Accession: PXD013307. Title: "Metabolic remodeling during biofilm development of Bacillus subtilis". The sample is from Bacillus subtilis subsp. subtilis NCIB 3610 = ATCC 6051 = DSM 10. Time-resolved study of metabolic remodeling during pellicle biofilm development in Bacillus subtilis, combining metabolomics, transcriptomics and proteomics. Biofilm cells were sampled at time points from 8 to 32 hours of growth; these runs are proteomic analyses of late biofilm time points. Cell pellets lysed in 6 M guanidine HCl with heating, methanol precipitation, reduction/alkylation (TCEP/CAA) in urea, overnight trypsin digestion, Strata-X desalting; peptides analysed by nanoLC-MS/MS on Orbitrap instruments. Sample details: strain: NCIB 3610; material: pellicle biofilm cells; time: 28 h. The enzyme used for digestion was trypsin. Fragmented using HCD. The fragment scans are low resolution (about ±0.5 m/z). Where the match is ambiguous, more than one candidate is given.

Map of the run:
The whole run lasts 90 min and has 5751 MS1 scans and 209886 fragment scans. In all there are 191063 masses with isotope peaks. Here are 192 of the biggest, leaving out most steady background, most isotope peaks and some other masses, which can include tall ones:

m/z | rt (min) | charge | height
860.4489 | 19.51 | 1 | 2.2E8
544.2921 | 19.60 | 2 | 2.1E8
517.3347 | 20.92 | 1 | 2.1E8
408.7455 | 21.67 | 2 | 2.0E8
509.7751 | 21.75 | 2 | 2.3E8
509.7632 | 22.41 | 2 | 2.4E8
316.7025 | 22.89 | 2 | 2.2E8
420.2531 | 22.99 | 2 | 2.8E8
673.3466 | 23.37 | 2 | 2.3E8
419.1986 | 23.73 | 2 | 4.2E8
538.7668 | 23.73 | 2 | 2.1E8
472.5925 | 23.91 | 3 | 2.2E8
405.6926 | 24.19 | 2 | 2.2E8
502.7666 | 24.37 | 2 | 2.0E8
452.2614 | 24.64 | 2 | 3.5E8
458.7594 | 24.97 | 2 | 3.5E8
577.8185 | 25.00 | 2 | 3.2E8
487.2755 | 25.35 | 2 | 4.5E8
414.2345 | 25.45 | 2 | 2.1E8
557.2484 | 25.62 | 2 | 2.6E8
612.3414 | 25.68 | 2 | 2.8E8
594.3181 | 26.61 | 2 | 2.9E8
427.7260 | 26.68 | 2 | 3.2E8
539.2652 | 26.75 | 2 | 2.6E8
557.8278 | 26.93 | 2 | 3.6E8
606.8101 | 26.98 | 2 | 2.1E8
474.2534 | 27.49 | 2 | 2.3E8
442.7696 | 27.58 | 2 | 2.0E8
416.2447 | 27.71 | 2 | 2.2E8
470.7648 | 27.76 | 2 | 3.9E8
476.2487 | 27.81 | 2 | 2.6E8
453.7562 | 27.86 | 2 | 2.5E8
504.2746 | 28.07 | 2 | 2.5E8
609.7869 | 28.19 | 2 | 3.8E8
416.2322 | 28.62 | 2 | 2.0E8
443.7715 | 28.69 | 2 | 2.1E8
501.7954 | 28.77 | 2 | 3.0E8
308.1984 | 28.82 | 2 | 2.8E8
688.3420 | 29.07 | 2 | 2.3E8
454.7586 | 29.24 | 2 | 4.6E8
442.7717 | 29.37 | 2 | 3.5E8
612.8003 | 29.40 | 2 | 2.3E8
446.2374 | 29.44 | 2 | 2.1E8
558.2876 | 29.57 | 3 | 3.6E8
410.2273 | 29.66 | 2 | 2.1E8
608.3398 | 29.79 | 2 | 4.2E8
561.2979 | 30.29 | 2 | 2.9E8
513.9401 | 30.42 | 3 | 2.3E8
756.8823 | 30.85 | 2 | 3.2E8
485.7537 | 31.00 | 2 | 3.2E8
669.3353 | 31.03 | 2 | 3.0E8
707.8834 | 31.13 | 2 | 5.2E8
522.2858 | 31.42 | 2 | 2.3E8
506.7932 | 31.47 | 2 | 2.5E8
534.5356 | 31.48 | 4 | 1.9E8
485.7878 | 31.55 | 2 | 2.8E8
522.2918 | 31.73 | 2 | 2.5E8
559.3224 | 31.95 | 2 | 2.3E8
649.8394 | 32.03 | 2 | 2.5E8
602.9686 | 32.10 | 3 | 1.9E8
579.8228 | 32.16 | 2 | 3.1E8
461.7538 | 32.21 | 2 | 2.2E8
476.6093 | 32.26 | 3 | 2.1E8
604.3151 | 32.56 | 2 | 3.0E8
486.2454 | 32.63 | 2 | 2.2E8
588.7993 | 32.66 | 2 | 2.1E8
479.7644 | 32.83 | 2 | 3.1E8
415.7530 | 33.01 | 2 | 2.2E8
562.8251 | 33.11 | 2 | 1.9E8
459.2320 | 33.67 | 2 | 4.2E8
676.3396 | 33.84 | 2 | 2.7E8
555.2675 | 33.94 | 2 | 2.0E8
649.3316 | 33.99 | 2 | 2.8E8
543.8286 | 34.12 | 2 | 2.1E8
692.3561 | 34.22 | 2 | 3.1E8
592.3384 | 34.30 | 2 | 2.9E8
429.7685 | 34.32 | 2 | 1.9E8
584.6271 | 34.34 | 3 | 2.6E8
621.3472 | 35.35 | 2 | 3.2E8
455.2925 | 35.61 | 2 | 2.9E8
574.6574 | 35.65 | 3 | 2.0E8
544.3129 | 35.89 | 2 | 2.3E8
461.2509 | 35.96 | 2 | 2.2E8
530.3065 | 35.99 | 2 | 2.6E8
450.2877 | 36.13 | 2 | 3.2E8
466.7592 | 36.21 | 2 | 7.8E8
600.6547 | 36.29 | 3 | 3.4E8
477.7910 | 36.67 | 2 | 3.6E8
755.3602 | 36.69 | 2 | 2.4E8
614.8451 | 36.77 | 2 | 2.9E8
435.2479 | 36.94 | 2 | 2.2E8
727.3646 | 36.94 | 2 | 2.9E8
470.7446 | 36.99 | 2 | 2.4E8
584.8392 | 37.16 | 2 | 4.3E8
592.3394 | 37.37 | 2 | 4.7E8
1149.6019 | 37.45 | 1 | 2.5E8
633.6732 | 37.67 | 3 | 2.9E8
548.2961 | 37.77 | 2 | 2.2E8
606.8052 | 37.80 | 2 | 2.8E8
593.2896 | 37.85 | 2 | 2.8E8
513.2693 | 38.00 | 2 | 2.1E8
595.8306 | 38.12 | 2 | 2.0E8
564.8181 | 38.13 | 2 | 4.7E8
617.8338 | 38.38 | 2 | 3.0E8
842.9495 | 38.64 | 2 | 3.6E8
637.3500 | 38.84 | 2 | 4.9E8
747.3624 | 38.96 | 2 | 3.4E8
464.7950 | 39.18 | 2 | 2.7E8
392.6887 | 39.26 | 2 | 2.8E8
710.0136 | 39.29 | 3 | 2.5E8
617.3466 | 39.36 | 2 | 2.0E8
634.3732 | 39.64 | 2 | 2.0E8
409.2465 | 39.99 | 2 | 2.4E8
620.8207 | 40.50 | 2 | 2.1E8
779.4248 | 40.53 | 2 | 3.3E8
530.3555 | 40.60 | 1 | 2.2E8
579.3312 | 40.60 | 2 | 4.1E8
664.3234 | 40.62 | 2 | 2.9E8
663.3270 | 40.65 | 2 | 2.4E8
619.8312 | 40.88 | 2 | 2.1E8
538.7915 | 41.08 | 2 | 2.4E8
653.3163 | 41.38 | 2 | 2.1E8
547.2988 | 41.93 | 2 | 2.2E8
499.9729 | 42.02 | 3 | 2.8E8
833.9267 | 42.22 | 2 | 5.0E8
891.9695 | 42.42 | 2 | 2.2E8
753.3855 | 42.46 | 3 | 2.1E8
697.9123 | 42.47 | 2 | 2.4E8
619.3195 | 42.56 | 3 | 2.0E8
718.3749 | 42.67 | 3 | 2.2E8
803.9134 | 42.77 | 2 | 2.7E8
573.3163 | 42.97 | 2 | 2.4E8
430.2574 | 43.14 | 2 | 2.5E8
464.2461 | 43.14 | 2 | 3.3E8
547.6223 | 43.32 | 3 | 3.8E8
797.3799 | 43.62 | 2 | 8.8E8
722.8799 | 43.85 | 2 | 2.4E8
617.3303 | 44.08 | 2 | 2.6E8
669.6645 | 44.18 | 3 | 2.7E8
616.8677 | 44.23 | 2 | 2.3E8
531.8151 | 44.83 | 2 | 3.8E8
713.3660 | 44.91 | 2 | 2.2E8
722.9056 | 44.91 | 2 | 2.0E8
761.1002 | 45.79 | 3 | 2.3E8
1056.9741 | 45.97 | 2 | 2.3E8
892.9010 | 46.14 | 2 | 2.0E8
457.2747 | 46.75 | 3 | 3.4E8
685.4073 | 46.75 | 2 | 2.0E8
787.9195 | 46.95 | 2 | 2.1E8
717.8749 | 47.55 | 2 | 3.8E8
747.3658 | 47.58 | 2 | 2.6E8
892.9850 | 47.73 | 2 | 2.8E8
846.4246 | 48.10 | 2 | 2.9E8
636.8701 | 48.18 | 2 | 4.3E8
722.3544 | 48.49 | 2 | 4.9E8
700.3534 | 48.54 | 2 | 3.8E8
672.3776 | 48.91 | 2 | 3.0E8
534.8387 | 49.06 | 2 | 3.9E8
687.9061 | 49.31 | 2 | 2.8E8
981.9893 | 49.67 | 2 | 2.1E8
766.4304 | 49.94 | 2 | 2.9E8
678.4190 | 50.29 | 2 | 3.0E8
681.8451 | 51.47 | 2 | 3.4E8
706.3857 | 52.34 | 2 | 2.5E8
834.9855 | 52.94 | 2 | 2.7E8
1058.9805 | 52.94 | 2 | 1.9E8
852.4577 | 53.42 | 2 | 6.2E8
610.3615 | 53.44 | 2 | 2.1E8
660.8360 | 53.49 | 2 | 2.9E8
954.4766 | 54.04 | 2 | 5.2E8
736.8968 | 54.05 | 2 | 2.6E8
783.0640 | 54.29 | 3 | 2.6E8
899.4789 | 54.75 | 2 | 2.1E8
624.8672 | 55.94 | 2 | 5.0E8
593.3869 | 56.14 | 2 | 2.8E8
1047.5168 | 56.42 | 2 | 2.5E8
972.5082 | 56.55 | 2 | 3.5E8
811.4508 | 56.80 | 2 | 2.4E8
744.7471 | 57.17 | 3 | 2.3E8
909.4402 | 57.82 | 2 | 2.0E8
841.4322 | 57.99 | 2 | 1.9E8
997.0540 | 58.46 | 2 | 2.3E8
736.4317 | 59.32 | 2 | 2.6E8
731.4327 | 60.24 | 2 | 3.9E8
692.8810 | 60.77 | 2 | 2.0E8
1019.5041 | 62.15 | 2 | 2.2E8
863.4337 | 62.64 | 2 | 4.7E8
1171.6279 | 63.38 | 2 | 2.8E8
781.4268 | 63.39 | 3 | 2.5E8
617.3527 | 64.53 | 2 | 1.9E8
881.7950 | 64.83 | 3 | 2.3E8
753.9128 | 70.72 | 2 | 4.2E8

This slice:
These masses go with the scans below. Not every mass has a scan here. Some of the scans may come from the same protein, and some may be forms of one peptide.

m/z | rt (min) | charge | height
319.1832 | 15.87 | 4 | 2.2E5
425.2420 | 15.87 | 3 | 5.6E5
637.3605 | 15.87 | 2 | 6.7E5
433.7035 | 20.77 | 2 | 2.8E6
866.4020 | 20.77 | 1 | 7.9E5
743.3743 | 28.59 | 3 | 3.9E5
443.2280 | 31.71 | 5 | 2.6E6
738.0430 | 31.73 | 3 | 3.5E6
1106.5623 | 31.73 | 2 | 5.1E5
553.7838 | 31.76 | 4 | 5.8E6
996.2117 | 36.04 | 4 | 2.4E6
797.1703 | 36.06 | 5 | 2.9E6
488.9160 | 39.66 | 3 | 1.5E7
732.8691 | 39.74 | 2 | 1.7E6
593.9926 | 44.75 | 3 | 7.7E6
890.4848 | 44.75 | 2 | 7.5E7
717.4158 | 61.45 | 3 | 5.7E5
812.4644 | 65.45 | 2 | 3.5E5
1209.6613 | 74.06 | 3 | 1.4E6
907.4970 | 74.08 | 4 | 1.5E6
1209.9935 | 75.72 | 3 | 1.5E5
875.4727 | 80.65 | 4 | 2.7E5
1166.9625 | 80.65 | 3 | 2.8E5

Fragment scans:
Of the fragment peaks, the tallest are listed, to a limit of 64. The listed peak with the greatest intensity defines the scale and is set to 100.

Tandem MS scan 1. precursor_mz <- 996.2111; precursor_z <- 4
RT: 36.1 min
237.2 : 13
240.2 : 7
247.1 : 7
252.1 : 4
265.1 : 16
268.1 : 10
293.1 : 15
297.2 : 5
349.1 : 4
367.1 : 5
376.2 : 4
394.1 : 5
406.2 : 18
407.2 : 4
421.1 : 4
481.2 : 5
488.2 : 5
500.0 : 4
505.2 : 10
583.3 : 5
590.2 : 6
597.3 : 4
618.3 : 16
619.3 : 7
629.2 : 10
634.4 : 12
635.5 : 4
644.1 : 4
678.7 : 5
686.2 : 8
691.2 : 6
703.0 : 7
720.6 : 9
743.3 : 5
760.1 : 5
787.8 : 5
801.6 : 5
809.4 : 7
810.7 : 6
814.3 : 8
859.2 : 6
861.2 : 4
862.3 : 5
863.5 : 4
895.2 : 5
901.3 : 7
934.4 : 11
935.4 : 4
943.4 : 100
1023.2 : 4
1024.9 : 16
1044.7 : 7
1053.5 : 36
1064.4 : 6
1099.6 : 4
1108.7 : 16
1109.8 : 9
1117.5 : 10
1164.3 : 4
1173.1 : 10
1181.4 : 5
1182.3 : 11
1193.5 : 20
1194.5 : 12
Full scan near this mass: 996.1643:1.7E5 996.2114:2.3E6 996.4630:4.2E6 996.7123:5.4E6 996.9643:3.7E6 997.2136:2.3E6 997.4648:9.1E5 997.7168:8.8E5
Ions assigned: y4 (406.2), y5 (505.2), y6 (618.3), y12^2 (634.4), y15^2 (809.4), y18^2 (943.4), y18^3 (629.2), y19^2 (1024.9), y20^2 (1053.5), y21^2 (1117.5), b6 (686.2), b7 (743.3), b8 (814.3), b9 (901.3), b10 (1064.4), b11 (1193.5), b11^2 (597.3), b12^2 (678.7), b14^2 (810.7), y18-NH3^2 or y18-H2O^2 (934.4), y22-NH3^2 or y22-H2O^2 (1173.1), y4 isotope (407.2), y6 isotope (619.3), b11 isotope (1194.5)
Peptide matches:
#1 GIC(+57.02)SMHGASYEYTYEQGYPAVVNHPAETNHLVSTAK: 99%

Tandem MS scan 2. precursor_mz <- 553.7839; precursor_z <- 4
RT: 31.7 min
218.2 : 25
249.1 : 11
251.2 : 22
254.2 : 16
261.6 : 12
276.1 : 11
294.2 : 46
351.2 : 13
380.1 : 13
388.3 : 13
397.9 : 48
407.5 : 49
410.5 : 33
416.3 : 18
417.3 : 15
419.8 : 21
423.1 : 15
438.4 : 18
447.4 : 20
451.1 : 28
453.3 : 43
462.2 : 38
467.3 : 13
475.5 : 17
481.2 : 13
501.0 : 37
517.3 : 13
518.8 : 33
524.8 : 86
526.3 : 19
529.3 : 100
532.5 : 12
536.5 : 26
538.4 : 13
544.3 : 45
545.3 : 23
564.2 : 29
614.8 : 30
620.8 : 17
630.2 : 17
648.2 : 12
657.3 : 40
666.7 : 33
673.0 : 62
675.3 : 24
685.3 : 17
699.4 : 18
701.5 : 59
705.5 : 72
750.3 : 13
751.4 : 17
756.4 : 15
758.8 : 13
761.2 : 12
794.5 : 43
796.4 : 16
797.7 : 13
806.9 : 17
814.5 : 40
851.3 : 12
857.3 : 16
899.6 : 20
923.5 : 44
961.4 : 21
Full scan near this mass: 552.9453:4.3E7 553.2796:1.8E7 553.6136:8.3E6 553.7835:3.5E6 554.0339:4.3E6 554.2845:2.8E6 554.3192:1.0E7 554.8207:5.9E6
Ions assigned: y2 (218.2), y4 (388.3), y7 (685.3), y8 (756.4), y11^2 (526.3), y15^2 (761.2), y16^2 (796.4), y20^3 (673.0), y21^3 (705.5), b3 (254.2)
Peptide matches:
#1 VPGVMHAC(+57.02)GHDGHTAALLAVAK: 99%

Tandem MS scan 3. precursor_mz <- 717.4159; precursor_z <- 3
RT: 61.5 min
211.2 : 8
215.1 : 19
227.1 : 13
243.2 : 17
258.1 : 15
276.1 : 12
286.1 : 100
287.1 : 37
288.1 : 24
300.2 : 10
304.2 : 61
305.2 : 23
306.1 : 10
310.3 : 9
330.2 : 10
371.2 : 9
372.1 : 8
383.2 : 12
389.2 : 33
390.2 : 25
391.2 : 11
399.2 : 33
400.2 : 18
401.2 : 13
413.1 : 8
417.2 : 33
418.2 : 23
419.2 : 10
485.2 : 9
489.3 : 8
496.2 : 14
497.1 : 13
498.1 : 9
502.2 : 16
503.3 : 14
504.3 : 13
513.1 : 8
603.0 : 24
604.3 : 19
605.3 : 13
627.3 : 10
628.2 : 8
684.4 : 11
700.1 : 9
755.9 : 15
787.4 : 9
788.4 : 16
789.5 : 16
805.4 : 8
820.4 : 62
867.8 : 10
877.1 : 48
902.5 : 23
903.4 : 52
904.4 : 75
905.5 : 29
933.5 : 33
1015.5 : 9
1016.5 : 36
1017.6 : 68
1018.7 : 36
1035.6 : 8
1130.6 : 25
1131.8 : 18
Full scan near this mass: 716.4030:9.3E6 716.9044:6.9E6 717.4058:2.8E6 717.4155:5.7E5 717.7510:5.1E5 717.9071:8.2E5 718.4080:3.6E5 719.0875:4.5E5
Ions assigned: y4 (489.3), y11^2 (627.3), y15^2 (820.4), y17^2 (933.5), b3 (286.1), b4 (399.2), a3 (258.1)
Peptide matches:
#1 DAVLIGSQIVSSLQHIVSRK: 90%

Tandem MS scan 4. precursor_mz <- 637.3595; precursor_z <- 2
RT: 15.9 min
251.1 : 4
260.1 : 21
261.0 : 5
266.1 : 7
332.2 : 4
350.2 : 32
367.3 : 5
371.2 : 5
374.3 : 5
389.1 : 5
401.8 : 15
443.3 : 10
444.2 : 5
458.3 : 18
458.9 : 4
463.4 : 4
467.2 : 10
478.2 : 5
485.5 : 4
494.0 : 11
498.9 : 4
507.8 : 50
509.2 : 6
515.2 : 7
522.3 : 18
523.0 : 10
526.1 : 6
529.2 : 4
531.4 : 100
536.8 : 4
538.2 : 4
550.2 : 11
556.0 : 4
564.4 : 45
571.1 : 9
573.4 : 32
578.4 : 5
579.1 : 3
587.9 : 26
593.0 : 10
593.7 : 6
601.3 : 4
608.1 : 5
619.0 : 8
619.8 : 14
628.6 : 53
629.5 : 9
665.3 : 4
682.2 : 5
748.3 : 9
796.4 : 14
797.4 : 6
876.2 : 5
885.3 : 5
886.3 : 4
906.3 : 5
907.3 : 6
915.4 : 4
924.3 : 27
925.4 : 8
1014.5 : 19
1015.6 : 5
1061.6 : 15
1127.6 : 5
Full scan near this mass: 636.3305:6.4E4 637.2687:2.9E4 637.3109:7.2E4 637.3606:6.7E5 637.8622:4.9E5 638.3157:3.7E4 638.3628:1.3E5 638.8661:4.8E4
Ions assigned: y2 (260.1), y3 (389.1), y4 (526.1), y6 (796.4), y7 (924.3), y8 (1061.6), y8^2 (531.4), y9^2 (587.9), b3 (350.2), b4 (478.2), b6 (748.3), b7 (885.3), b7^2 (443.3), b8 (1014.5), b8^2 (507.8), b9 (1127.6), b9^2 (564.4), y3-H2O (371.2), y4-NH3 (509.2), y5-NH3 (665.3), y8-H2O^2 (522.3), b3-H2O (332.2), precursor-H2O^2 (628.6), y6 isotope (797.4), b7 isotope (886.3), y7 isotope (925.4), b8 isotope (1015.6)
Peptide matches:
#1 VLHQNRHELK: 99%

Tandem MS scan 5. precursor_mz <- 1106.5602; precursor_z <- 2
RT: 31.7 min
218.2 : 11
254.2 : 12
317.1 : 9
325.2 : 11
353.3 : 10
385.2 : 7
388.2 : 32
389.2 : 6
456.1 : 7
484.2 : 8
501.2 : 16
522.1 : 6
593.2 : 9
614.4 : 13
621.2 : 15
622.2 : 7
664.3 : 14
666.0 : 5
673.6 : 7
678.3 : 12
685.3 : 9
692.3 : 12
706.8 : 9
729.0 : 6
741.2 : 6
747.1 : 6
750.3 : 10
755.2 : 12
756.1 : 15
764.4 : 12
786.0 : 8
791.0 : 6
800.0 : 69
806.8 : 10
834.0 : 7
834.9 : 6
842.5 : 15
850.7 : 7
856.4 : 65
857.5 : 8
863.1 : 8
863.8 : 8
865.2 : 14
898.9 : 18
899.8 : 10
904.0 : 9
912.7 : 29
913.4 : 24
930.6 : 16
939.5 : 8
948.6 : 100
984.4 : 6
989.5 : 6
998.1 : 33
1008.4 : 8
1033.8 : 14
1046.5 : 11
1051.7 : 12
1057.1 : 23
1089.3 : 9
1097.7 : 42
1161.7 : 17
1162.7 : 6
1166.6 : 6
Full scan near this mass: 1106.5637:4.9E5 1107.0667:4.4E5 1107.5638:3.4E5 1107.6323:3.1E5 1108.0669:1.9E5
The same neutral mass as scan 2, at another charge and at about the same time. Shared peaks include that scan's b3, y2, y4 and y7.
Ions assigned: y2 (218.2), y3 (317.1), y4 (388.2), y5 (501.2), y6 (614.4), y7 (685.3), y11 (1051.7), y12 (1166.6), y17^2 (865.2), y18^2 (930.6), y20^2 (1008.4), y21^2 (1057.1), b3 (254.2), b4 (353.3), b6 (621.2), b7 (692.3), b10 (1046.5), b13^2 (678.3), b15^2 (764.4), b16^2 (800.0), b17^2 (856.4), b19^2 (948.6), b20^2 (998.1), a4 (325.2), a5 (456.1), a6 (593.2), a7 (664.3), precursor-H2O^2 (1097.7), y4 isotope (389.2), b6 isotope (622.2)
Peptide matches:
#1 VPGVMHAC(+57.02)GHDGHTAALLAVAK: 99%

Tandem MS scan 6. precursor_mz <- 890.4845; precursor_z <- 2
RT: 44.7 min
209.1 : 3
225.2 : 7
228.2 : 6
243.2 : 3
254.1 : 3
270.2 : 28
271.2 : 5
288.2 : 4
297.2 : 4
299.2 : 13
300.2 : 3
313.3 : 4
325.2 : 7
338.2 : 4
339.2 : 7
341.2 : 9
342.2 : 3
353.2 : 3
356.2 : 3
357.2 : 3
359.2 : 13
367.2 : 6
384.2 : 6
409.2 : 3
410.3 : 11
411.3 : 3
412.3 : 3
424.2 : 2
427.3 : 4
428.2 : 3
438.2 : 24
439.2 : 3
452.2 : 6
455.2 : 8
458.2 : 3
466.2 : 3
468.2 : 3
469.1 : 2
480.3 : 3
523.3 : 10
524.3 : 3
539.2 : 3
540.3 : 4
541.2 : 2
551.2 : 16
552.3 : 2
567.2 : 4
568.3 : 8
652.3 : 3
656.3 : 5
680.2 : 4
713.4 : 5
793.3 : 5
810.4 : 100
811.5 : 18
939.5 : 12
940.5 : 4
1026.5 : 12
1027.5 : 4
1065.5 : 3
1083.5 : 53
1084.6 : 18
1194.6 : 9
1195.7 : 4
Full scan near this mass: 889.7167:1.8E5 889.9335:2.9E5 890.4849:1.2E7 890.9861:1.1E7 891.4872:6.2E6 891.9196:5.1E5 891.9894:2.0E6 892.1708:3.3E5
Ions assigned: y2 (288.2), y3 (359.2), y4 (458.2), y6 (656.3), y7 (713.4), y8 (810.4), y9 (939.5), y10 (1026.5), y11 (1083.5), b4 (341.2), b5 (455.2), b6 (568.3), y8-NH3 (793.3), y11-H2O (1065.5), y12-H2O (1194.6), b5-NH3 (438.2), b6-NH3 (551.2), b7-NH3 (680.2), a4 (313.3), a5 (427.3), a6 (540.3), b3 or y2-H2O (270.2), b5-NH3 isotope (439.2), b6-NH3 isotope (552.3), y8 isotope (811.5), y9 isotope (940.5), y10 isotope (1027.5), y11 isotope (1084.6), y12-H2O isotope (1195.7)
Peptide matches:
#1 GVLANIEGSEPGPTVALR: 99%

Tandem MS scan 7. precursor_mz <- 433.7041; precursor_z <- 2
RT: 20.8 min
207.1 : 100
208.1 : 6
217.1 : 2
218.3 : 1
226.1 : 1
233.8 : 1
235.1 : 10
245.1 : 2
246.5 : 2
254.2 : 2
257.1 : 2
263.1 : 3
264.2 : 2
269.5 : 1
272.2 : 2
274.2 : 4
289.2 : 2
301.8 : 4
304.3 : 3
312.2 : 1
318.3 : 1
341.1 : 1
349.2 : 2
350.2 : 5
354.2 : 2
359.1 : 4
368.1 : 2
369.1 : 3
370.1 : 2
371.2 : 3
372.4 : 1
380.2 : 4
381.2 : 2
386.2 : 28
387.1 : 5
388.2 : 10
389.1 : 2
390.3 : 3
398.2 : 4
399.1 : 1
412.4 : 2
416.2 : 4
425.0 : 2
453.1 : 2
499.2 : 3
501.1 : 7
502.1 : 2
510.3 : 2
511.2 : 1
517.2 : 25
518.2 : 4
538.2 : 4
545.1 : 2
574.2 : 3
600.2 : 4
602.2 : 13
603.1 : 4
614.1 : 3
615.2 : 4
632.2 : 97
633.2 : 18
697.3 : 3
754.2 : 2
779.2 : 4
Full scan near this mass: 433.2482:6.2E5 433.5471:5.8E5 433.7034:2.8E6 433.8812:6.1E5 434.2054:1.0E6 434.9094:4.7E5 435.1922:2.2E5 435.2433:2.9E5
Ions assigned: y2 (274.2), y3 (388.2), y4 (517.2), y5 (632.2), y6 (779.2), b2 (235.1), b3 (350.2), y3-NH3 (371.2), y4-H2O (499.2), y5-H2O (614.1), y5-NH3 (615.2), b2-H2O (217.1), a2 (207.1), y3 isotope (389.1), y4 isotope (518.2), y5 isotope (633.2)
Peptide matches:
#1 SFDENVR: 99%

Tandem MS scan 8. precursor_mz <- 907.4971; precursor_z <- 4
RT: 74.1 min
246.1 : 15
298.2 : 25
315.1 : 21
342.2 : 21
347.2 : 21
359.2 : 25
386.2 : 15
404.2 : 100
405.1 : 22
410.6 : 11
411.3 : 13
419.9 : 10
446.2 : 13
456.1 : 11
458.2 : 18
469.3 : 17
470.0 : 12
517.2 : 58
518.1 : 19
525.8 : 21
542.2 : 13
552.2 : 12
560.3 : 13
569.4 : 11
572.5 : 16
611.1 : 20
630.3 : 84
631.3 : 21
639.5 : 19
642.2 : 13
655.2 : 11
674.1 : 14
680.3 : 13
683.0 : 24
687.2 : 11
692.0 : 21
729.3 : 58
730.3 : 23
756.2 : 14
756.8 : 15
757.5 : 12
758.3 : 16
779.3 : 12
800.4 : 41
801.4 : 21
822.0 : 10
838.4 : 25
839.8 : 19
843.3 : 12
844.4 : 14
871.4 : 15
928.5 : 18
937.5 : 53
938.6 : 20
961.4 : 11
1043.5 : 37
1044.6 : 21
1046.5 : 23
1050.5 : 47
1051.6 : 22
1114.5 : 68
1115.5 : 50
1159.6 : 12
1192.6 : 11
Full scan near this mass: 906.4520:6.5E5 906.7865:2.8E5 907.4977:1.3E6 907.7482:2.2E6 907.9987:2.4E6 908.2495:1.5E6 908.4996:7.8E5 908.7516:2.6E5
Ions assigned: y2 (246.1), y3 (347.2), y4 (404.2), y5 (517.2), y6 (630.3), y7 (729.3), y8 (800.4), y9 (928.5), y10 (1043.5), y11 (1114.5), b3 (342.2), b5 (552.2), b6 (680.3), b8 (838.4), b8^2 (419.9), b9 (937.5), b9^2 (469.3), b10 (1050.5), b10^2 (525.8), b11^2 (569.4), b14^2 (692.0), b16^2 (822.0), y4 isotope (405.1), y5 isotope (518.1), y6 isotope (631.3), y7 isotope (730.3), y8 isotope (801.4), b9 isotope (938.6), y10 isotope (1044.6), b10 isotope (1051.6), y11 isotope (1115.5)
Peptide matches:
#1 KVNPIQSAVISTGSFIADNPFNVIADQAVLIGTAR: 99%

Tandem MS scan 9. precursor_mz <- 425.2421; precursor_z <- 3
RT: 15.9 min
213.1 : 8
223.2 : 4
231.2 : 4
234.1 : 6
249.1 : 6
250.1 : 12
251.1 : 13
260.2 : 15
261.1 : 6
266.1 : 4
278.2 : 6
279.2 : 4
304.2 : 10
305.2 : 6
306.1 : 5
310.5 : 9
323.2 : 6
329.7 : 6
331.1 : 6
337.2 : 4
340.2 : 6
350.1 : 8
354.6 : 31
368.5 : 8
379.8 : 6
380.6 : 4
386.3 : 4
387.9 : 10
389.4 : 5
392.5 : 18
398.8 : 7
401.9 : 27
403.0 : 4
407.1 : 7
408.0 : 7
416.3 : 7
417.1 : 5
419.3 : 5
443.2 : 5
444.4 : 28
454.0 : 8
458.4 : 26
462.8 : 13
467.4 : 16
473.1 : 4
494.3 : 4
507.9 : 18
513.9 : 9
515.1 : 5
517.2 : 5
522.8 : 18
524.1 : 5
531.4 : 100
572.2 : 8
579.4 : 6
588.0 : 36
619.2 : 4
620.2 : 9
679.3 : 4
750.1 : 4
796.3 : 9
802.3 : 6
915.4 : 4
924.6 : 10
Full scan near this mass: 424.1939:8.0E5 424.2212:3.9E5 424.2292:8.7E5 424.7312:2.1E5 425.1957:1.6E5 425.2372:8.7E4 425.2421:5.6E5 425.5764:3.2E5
The same neutral mass as scan 4, at another charge and at about the same time. Shared peaks include scan 4's b3, b7^2, b8^2, y2, y6, y7, y8^2 and y9^2.
Ions assigned: y2 (260.2), y6 (796.3), y6^2 (398.8), y7 (924.6), y7^2 (462.8), y8^2 (531.4), y8^3 (354.6), y9^2 (588.0), y9^3 (392.5), b2 (213.1), b3 (350.1), b7^2 (443.2), b8^2 (507.9)
Peptide matches:
#1 VLHQNRHELK: 99%

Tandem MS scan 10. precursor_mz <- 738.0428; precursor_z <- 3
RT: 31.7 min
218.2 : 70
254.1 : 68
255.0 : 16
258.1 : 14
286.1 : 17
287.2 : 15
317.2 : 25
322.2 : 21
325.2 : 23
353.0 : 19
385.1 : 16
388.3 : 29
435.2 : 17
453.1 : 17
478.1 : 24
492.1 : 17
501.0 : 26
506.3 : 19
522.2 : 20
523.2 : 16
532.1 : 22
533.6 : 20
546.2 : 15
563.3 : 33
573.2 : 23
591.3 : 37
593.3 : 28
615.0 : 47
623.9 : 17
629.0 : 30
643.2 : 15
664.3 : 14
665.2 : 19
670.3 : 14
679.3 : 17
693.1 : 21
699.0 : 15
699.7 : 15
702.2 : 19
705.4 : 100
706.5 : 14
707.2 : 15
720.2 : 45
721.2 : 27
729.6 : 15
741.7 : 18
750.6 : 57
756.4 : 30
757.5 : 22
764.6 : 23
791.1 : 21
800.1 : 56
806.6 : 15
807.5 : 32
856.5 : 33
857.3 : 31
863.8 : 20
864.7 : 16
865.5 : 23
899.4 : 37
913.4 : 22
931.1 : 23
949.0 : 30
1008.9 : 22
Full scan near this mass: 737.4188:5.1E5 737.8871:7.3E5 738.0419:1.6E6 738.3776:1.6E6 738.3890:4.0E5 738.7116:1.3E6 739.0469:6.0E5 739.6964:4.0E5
Same neutral mass as scan 2, at another charge and at about the same time. Recurring here: scan 2's b3, y2, y4, y8 and y21^3.
Ions assigned: y2 (218.2), y3 (317.2), y4 (388.3), y8 (756.4), y21^3 (705.4), b3 (254.1), b4 (353.0), b15^2 (764.6), b16^2 (800.1), b17^2 (856.5)
Peptide matches:
#1 VPGVMHAC(+57.02)GHDGHTAALLAVAK: 99%

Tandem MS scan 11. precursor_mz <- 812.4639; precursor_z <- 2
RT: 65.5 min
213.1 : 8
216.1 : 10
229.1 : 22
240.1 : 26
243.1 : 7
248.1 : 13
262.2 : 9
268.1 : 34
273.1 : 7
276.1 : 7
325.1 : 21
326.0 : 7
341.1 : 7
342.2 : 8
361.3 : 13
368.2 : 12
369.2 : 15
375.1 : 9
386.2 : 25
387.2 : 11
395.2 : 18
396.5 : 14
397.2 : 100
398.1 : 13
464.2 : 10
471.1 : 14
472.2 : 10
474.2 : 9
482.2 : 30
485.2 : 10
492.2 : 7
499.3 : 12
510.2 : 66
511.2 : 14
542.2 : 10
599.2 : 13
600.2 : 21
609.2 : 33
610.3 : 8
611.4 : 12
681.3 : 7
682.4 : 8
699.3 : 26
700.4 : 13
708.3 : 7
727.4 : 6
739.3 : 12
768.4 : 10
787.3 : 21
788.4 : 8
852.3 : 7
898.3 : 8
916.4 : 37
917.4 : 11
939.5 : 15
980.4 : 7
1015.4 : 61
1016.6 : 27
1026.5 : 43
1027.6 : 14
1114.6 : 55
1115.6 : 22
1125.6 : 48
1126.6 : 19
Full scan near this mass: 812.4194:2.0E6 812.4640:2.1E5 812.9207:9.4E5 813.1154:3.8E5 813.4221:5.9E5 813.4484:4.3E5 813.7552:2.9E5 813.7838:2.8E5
Ions assigned: y2 (262.2), y3 (361.3), y4 (474.2), y5 (611.4), y6 (739.3), y7 (852.3), y8 (939.5), y9 (1026.5), y10 (1125.6), y13^2 (727.4), b4 (386.2), b5 (499.3), b3-H2O (240.1), b4-H2O (368.2), b4-NH3 (369.2), b5-NH3 (482.2), y9 isotope (1027.6), y10 isotope (1126.6)
Peptide matches:
#1 IGSQIVSSLQHIVSR: 99%

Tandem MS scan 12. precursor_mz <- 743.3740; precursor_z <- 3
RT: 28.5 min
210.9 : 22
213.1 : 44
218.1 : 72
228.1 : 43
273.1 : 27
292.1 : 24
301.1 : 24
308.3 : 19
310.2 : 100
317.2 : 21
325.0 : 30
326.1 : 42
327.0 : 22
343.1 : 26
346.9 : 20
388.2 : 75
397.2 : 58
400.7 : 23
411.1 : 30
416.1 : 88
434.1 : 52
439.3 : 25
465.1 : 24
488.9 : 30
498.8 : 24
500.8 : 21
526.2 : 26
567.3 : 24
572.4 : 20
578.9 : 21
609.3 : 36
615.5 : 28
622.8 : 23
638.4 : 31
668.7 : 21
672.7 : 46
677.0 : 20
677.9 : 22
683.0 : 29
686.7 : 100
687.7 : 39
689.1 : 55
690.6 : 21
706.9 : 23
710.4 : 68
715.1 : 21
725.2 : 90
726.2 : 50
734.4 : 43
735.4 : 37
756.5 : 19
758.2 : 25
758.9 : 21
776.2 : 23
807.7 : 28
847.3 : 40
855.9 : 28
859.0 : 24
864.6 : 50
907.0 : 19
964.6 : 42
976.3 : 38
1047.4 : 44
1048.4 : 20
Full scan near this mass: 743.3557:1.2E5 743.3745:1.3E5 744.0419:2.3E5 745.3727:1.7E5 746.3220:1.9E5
Against scan 10, this peptide measures about 15.99 Da heavier. Recurring here: scan 10's y2, y3, y4 and y8. Moved by the same mass, divided by the ion's charge: that scan's b16^2 to 807.7, b17^2 to 864.6, y21^3 to 710.4.
Ions assigned: y2 (218.1), y3 (317.2), y4 (388.2), y8 (756.5), y21^3 (710.4), b13^2 (686.7), b16^2 (807.7), b17^2 (864.6)
Peptide matches:
#1 VPGVM(+15.99)HAC(+57.02)GHDGHTAALLAVAK: 90%

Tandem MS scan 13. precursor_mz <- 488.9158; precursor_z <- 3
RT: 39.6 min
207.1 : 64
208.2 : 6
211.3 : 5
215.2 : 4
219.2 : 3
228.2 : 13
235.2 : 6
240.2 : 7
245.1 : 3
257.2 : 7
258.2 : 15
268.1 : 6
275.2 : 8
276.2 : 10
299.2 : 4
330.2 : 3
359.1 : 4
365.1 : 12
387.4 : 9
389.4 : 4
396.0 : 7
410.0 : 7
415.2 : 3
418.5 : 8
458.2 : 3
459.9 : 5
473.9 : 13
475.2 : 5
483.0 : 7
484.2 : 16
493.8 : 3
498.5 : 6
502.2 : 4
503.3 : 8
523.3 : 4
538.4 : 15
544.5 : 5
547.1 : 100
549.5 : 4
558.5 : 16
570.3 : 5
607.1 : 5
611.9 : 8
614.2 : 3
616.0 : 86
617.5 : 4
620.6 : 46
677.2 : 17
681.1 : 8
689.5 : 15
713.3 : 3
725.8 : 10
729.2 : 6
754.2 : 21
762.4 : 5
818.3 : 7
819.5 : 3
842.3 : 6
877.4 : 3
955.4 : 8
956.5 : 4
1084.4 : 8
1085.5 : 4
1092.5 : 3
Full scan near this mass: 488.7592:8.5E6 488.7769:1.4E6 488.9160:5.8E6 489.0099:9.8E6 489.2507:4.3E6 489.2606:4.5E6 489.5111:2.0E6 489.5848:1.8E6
Ions assigned: y2 (276.2), y3 (389.4), y4 (502.2), y5 (617.5), y6^2 (387.4), y8^2 (493.8), y9^2 (558.5), y10^2 (616.0), y11^2 (689.5), b2 (235.2), y2-H2O (258.2), a2 (207.1)
Peptide matches:
#1 SFDENVRDILEK: 99%

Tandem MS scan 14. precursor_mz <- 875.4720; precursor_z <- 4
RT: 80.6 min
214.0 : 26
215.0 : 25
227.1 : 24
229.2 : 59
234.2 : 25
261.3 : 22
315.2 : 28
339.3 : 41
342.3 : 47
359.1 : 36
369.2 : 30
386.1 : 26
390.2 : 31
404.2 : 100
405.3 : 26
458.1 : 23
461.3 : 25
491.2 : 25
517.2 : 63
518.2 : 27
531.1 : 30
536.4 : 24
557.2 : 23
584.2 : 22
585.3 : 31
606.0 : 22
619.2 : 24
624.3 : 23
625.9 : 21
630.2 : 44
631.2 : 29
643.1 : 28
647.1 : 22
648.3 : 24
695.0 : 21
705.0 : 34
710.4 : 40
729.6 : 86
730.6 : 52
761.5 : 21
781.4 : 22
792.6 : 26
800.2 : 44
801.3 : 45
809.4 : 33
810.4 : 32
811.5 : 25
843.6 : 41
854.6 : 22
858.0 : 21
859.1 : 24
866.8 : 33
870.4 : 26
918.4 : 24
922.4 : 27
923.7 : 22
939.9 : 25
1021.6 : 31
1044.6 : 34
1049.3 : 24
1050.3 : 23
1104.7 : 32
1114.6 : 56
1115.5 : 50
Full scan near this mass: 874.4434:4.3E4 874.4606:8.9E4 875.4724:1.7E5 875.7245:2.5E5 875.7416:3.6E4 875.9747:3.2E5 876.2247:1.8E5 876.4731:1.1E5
Relative to scan 8, the neutral mass is about 128.10 Da lighter. Shared peaks include scan 8's y4, y5, y7 and y11. Moved by the same mass: that scan's b3 to 214.0 (b2 here), b8 to 710.4 (b7 here), b9 to 809.4 (b8 here), b10 to 922.4 (b9 here).
Ions assigned: y4 (404.2), y5 (517.2), y7 (729.6), y11 (1114.6), b2 (214.0), b7 (710.4), b8 (809.4), b9 (922.4), a8 (781.4), y4 isotope (405.3), y5 isotope (518.2), y7 isotope (730.6), y11 isotope (1115.5)
Peptide matches:
#1 VNPIQSAVISTGSFIADNPFNVIADQAVLIGTAR: 90%

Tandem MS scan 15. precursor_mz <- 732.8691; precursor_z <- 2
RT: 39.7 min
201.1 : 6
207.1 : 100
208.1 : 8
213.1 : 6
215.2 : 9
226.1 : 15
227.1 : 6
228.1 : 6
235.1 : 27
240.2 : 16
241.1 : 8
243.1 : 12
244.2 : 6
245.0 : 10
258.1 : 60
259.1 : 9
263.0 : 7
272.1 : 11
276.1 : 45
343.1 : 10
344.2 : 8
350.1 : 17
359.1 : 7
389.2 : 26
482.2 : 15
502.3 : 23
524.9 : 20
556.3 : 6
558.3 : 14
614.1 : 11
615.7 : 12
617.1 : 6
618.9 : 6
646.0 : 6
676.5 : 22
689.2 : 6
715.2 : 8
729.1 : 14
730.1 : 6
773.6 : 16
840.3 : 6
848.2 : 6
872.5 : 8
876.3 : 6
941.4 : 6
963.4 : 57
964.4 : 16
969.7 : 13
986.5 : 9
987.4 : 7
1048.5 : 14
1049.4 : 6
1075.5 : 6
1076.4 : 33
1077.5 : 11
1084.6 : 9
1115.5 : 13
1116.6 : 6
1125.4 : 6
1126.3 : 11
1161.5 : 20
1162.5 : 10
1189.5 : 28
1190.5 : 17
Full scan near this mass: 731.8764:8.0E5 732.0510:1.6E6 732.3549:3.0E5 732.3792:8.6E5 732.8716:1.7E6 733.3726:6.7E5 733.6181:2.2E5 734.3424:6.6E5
The same neutral mass as scan 13, at another charge and at about the same time. Recurring here: that scan's b2, y2, y3, y4, y9^2 and y11^2.
Ions assigned: y2 (276.1), y3 (389.2), y4 (502.3), y6 (773.6), y7 (872.5), y8 (986.5), y9 (1115.5), y9^2 (558.3), y11^2 (689.2), b2 (235.1), b3 (350.1), b7 (848.2), b8 (963.4), b8^2 (482.2), b9 (1076.4), b10 (1189.5), y2-H2O (258.1), a2 (207.1), a9 (1048.5), b8 isotope (964.4), y8 isotope (987.4), b9 isotope (1077.5), y9 isotope (1116.6), b10 isotope (1190.5)
Peptide matches:
#1 SFDENVRDILEK: 99%

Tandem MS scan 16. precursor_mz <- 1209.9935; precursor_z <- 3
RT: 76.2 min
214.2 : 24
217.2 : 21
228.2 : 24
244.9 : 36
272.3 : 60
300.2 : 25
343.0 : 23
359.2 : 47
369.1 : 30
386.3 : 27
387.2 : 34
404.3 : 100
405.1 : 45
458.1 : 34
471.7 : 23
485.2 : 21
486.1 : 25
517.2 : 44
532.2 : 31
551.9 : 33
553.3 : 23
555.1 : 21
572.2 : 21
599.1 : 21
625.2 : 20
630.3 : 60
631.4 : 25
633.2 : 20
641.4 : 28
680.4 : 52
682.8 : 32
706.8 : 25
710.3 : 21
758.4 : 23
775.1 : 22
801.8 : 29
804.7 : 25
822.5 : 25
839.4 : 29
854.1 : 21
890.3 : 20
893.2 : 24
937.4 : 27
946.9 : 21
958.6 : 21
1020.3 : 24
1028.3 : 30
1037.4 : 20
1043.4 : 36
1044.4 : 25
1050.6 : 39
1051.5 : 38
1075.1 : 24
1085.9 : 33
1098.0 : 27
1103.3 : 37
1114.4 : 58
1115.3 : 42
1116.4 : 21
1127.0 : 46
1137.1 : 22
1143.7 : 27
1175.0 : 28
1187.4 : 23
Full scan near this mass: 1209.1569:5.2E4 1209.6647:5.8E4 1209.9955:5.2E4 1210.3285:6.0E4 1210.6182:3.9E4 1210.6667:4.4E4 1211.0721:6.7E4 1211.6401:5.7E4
Ions assigned: y4 (404.3), y5 (517.2), y6 (630.3), y10 (1043.4), y11 (1114.4), b2 (228.2), b6 (680.4), b9 (937.4), b10 (1050.6), b20^2 (1020.3), y6 isotope (631.4), y10 isotope (1044.4), y11 isotope (1115.3)
Peptide matches:
#1 KVNPIQSAVISTGSFIADNPFNVIADQAVLIGTAR isolated at M+1: 25%
#2 KVN(+0.98)PIQSAVISTGSFIADNPFNVIADQAVLIGTAR: 5%
#3 KVNPIQSAVISTGSFIADNPFN(+0.98)VIADQAVLIGTAR: 5%
#4 something else: 65%

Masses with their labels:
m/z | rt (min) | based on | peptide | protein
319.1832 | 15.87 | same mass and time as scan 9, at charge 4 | VLHQNRHELK | yhaA
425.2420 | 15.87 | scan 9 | VLHQNRHELK | yhaA
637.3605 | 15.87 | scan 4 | VLHQNRHELK | yhaA
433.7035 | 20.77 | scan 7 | SFDENVR | yhaA
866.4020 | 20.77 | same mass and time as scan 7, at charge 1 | SFDENVR | yhaA
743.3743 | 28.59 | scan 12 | VPGVM(+15.99)HAC(+57.02)GHDGHTAALLAVAK | yhaA
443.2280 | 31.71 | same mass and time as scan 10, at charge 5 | VPGVMHAC(+57.02)GHDGHTAALLAVAK | yhaA
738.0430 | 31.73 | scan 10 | VPGVMHAC(+57.02)GHDGHTAALLAVAK | yhaA
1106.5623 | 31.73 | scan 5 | VPGVMHAC(+57.02)GHDGHTAALLAVAK | yhaA
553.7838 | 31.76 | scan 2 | VPGVMHAC(+57.02)GHDGHTAALLAVAK | yhaA
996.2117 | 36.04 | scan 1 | GIC(+57.02)SMHGASYEYTYEQGYPAVVNHPAETNHLVSTAK | yhaA
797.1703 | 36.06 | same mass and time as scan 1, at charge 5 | GIC(+57.02)SMHGASYEYTYEQGYPAVVNHPAETNHLVSTAK | yhaA
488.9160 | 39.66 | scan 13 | SFDENVRDILEK | yhaA
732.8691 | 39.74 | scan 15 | SFDENVRDILEK | yhaA
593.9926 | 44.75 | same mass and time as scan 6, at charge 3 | GVLANIEGSEPGPTVALR | yhaA
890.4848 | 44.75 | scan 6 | GVLANIEGSEPGPTVALR | yhaA
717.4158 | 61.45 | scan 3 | DAVLIGSQIVSSLQHIVSRK | yhaA
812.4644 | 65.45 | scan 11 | IGSQIVSSLQHIVSR | yhaA
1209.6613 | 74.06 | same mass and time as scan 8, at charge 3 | KVNPIQSAVISTGSFIADNPFNVIADQAVLIGTAR | yhaA
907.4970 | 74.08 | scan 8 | KVNPIQSAVISTGSFIADNPFNVIADQAVLIGTAR | yhaA
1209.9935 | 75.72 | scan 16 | KVNPIQSAVISTGSFIADNPFNVIADQAVLIGTAR isolated at M+1 (only a guess) | yhaA, if the peptide is right
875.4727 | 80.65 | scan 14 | VNPIQSAVISTGSFIADNPFNVIADQAVLIGTAR | yhaA
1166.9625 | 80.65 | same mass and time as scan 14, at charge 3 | VNPIQSAVISTGSFIADNPFNVIADQAVLIGTAR | yhaA

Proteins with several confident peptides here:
- Scans 1, 2, 3, 4, 5, 6, 7, 8, 9, 10, 11, 12, 13, 14 and 15: 10 peptides of Putative amidohydrolase YhaA (yhaA, O07598). These scans cover residues 64-81, 101-132, 212-277 and 285-320 of its 396 residues. Scan 16 may belong here too.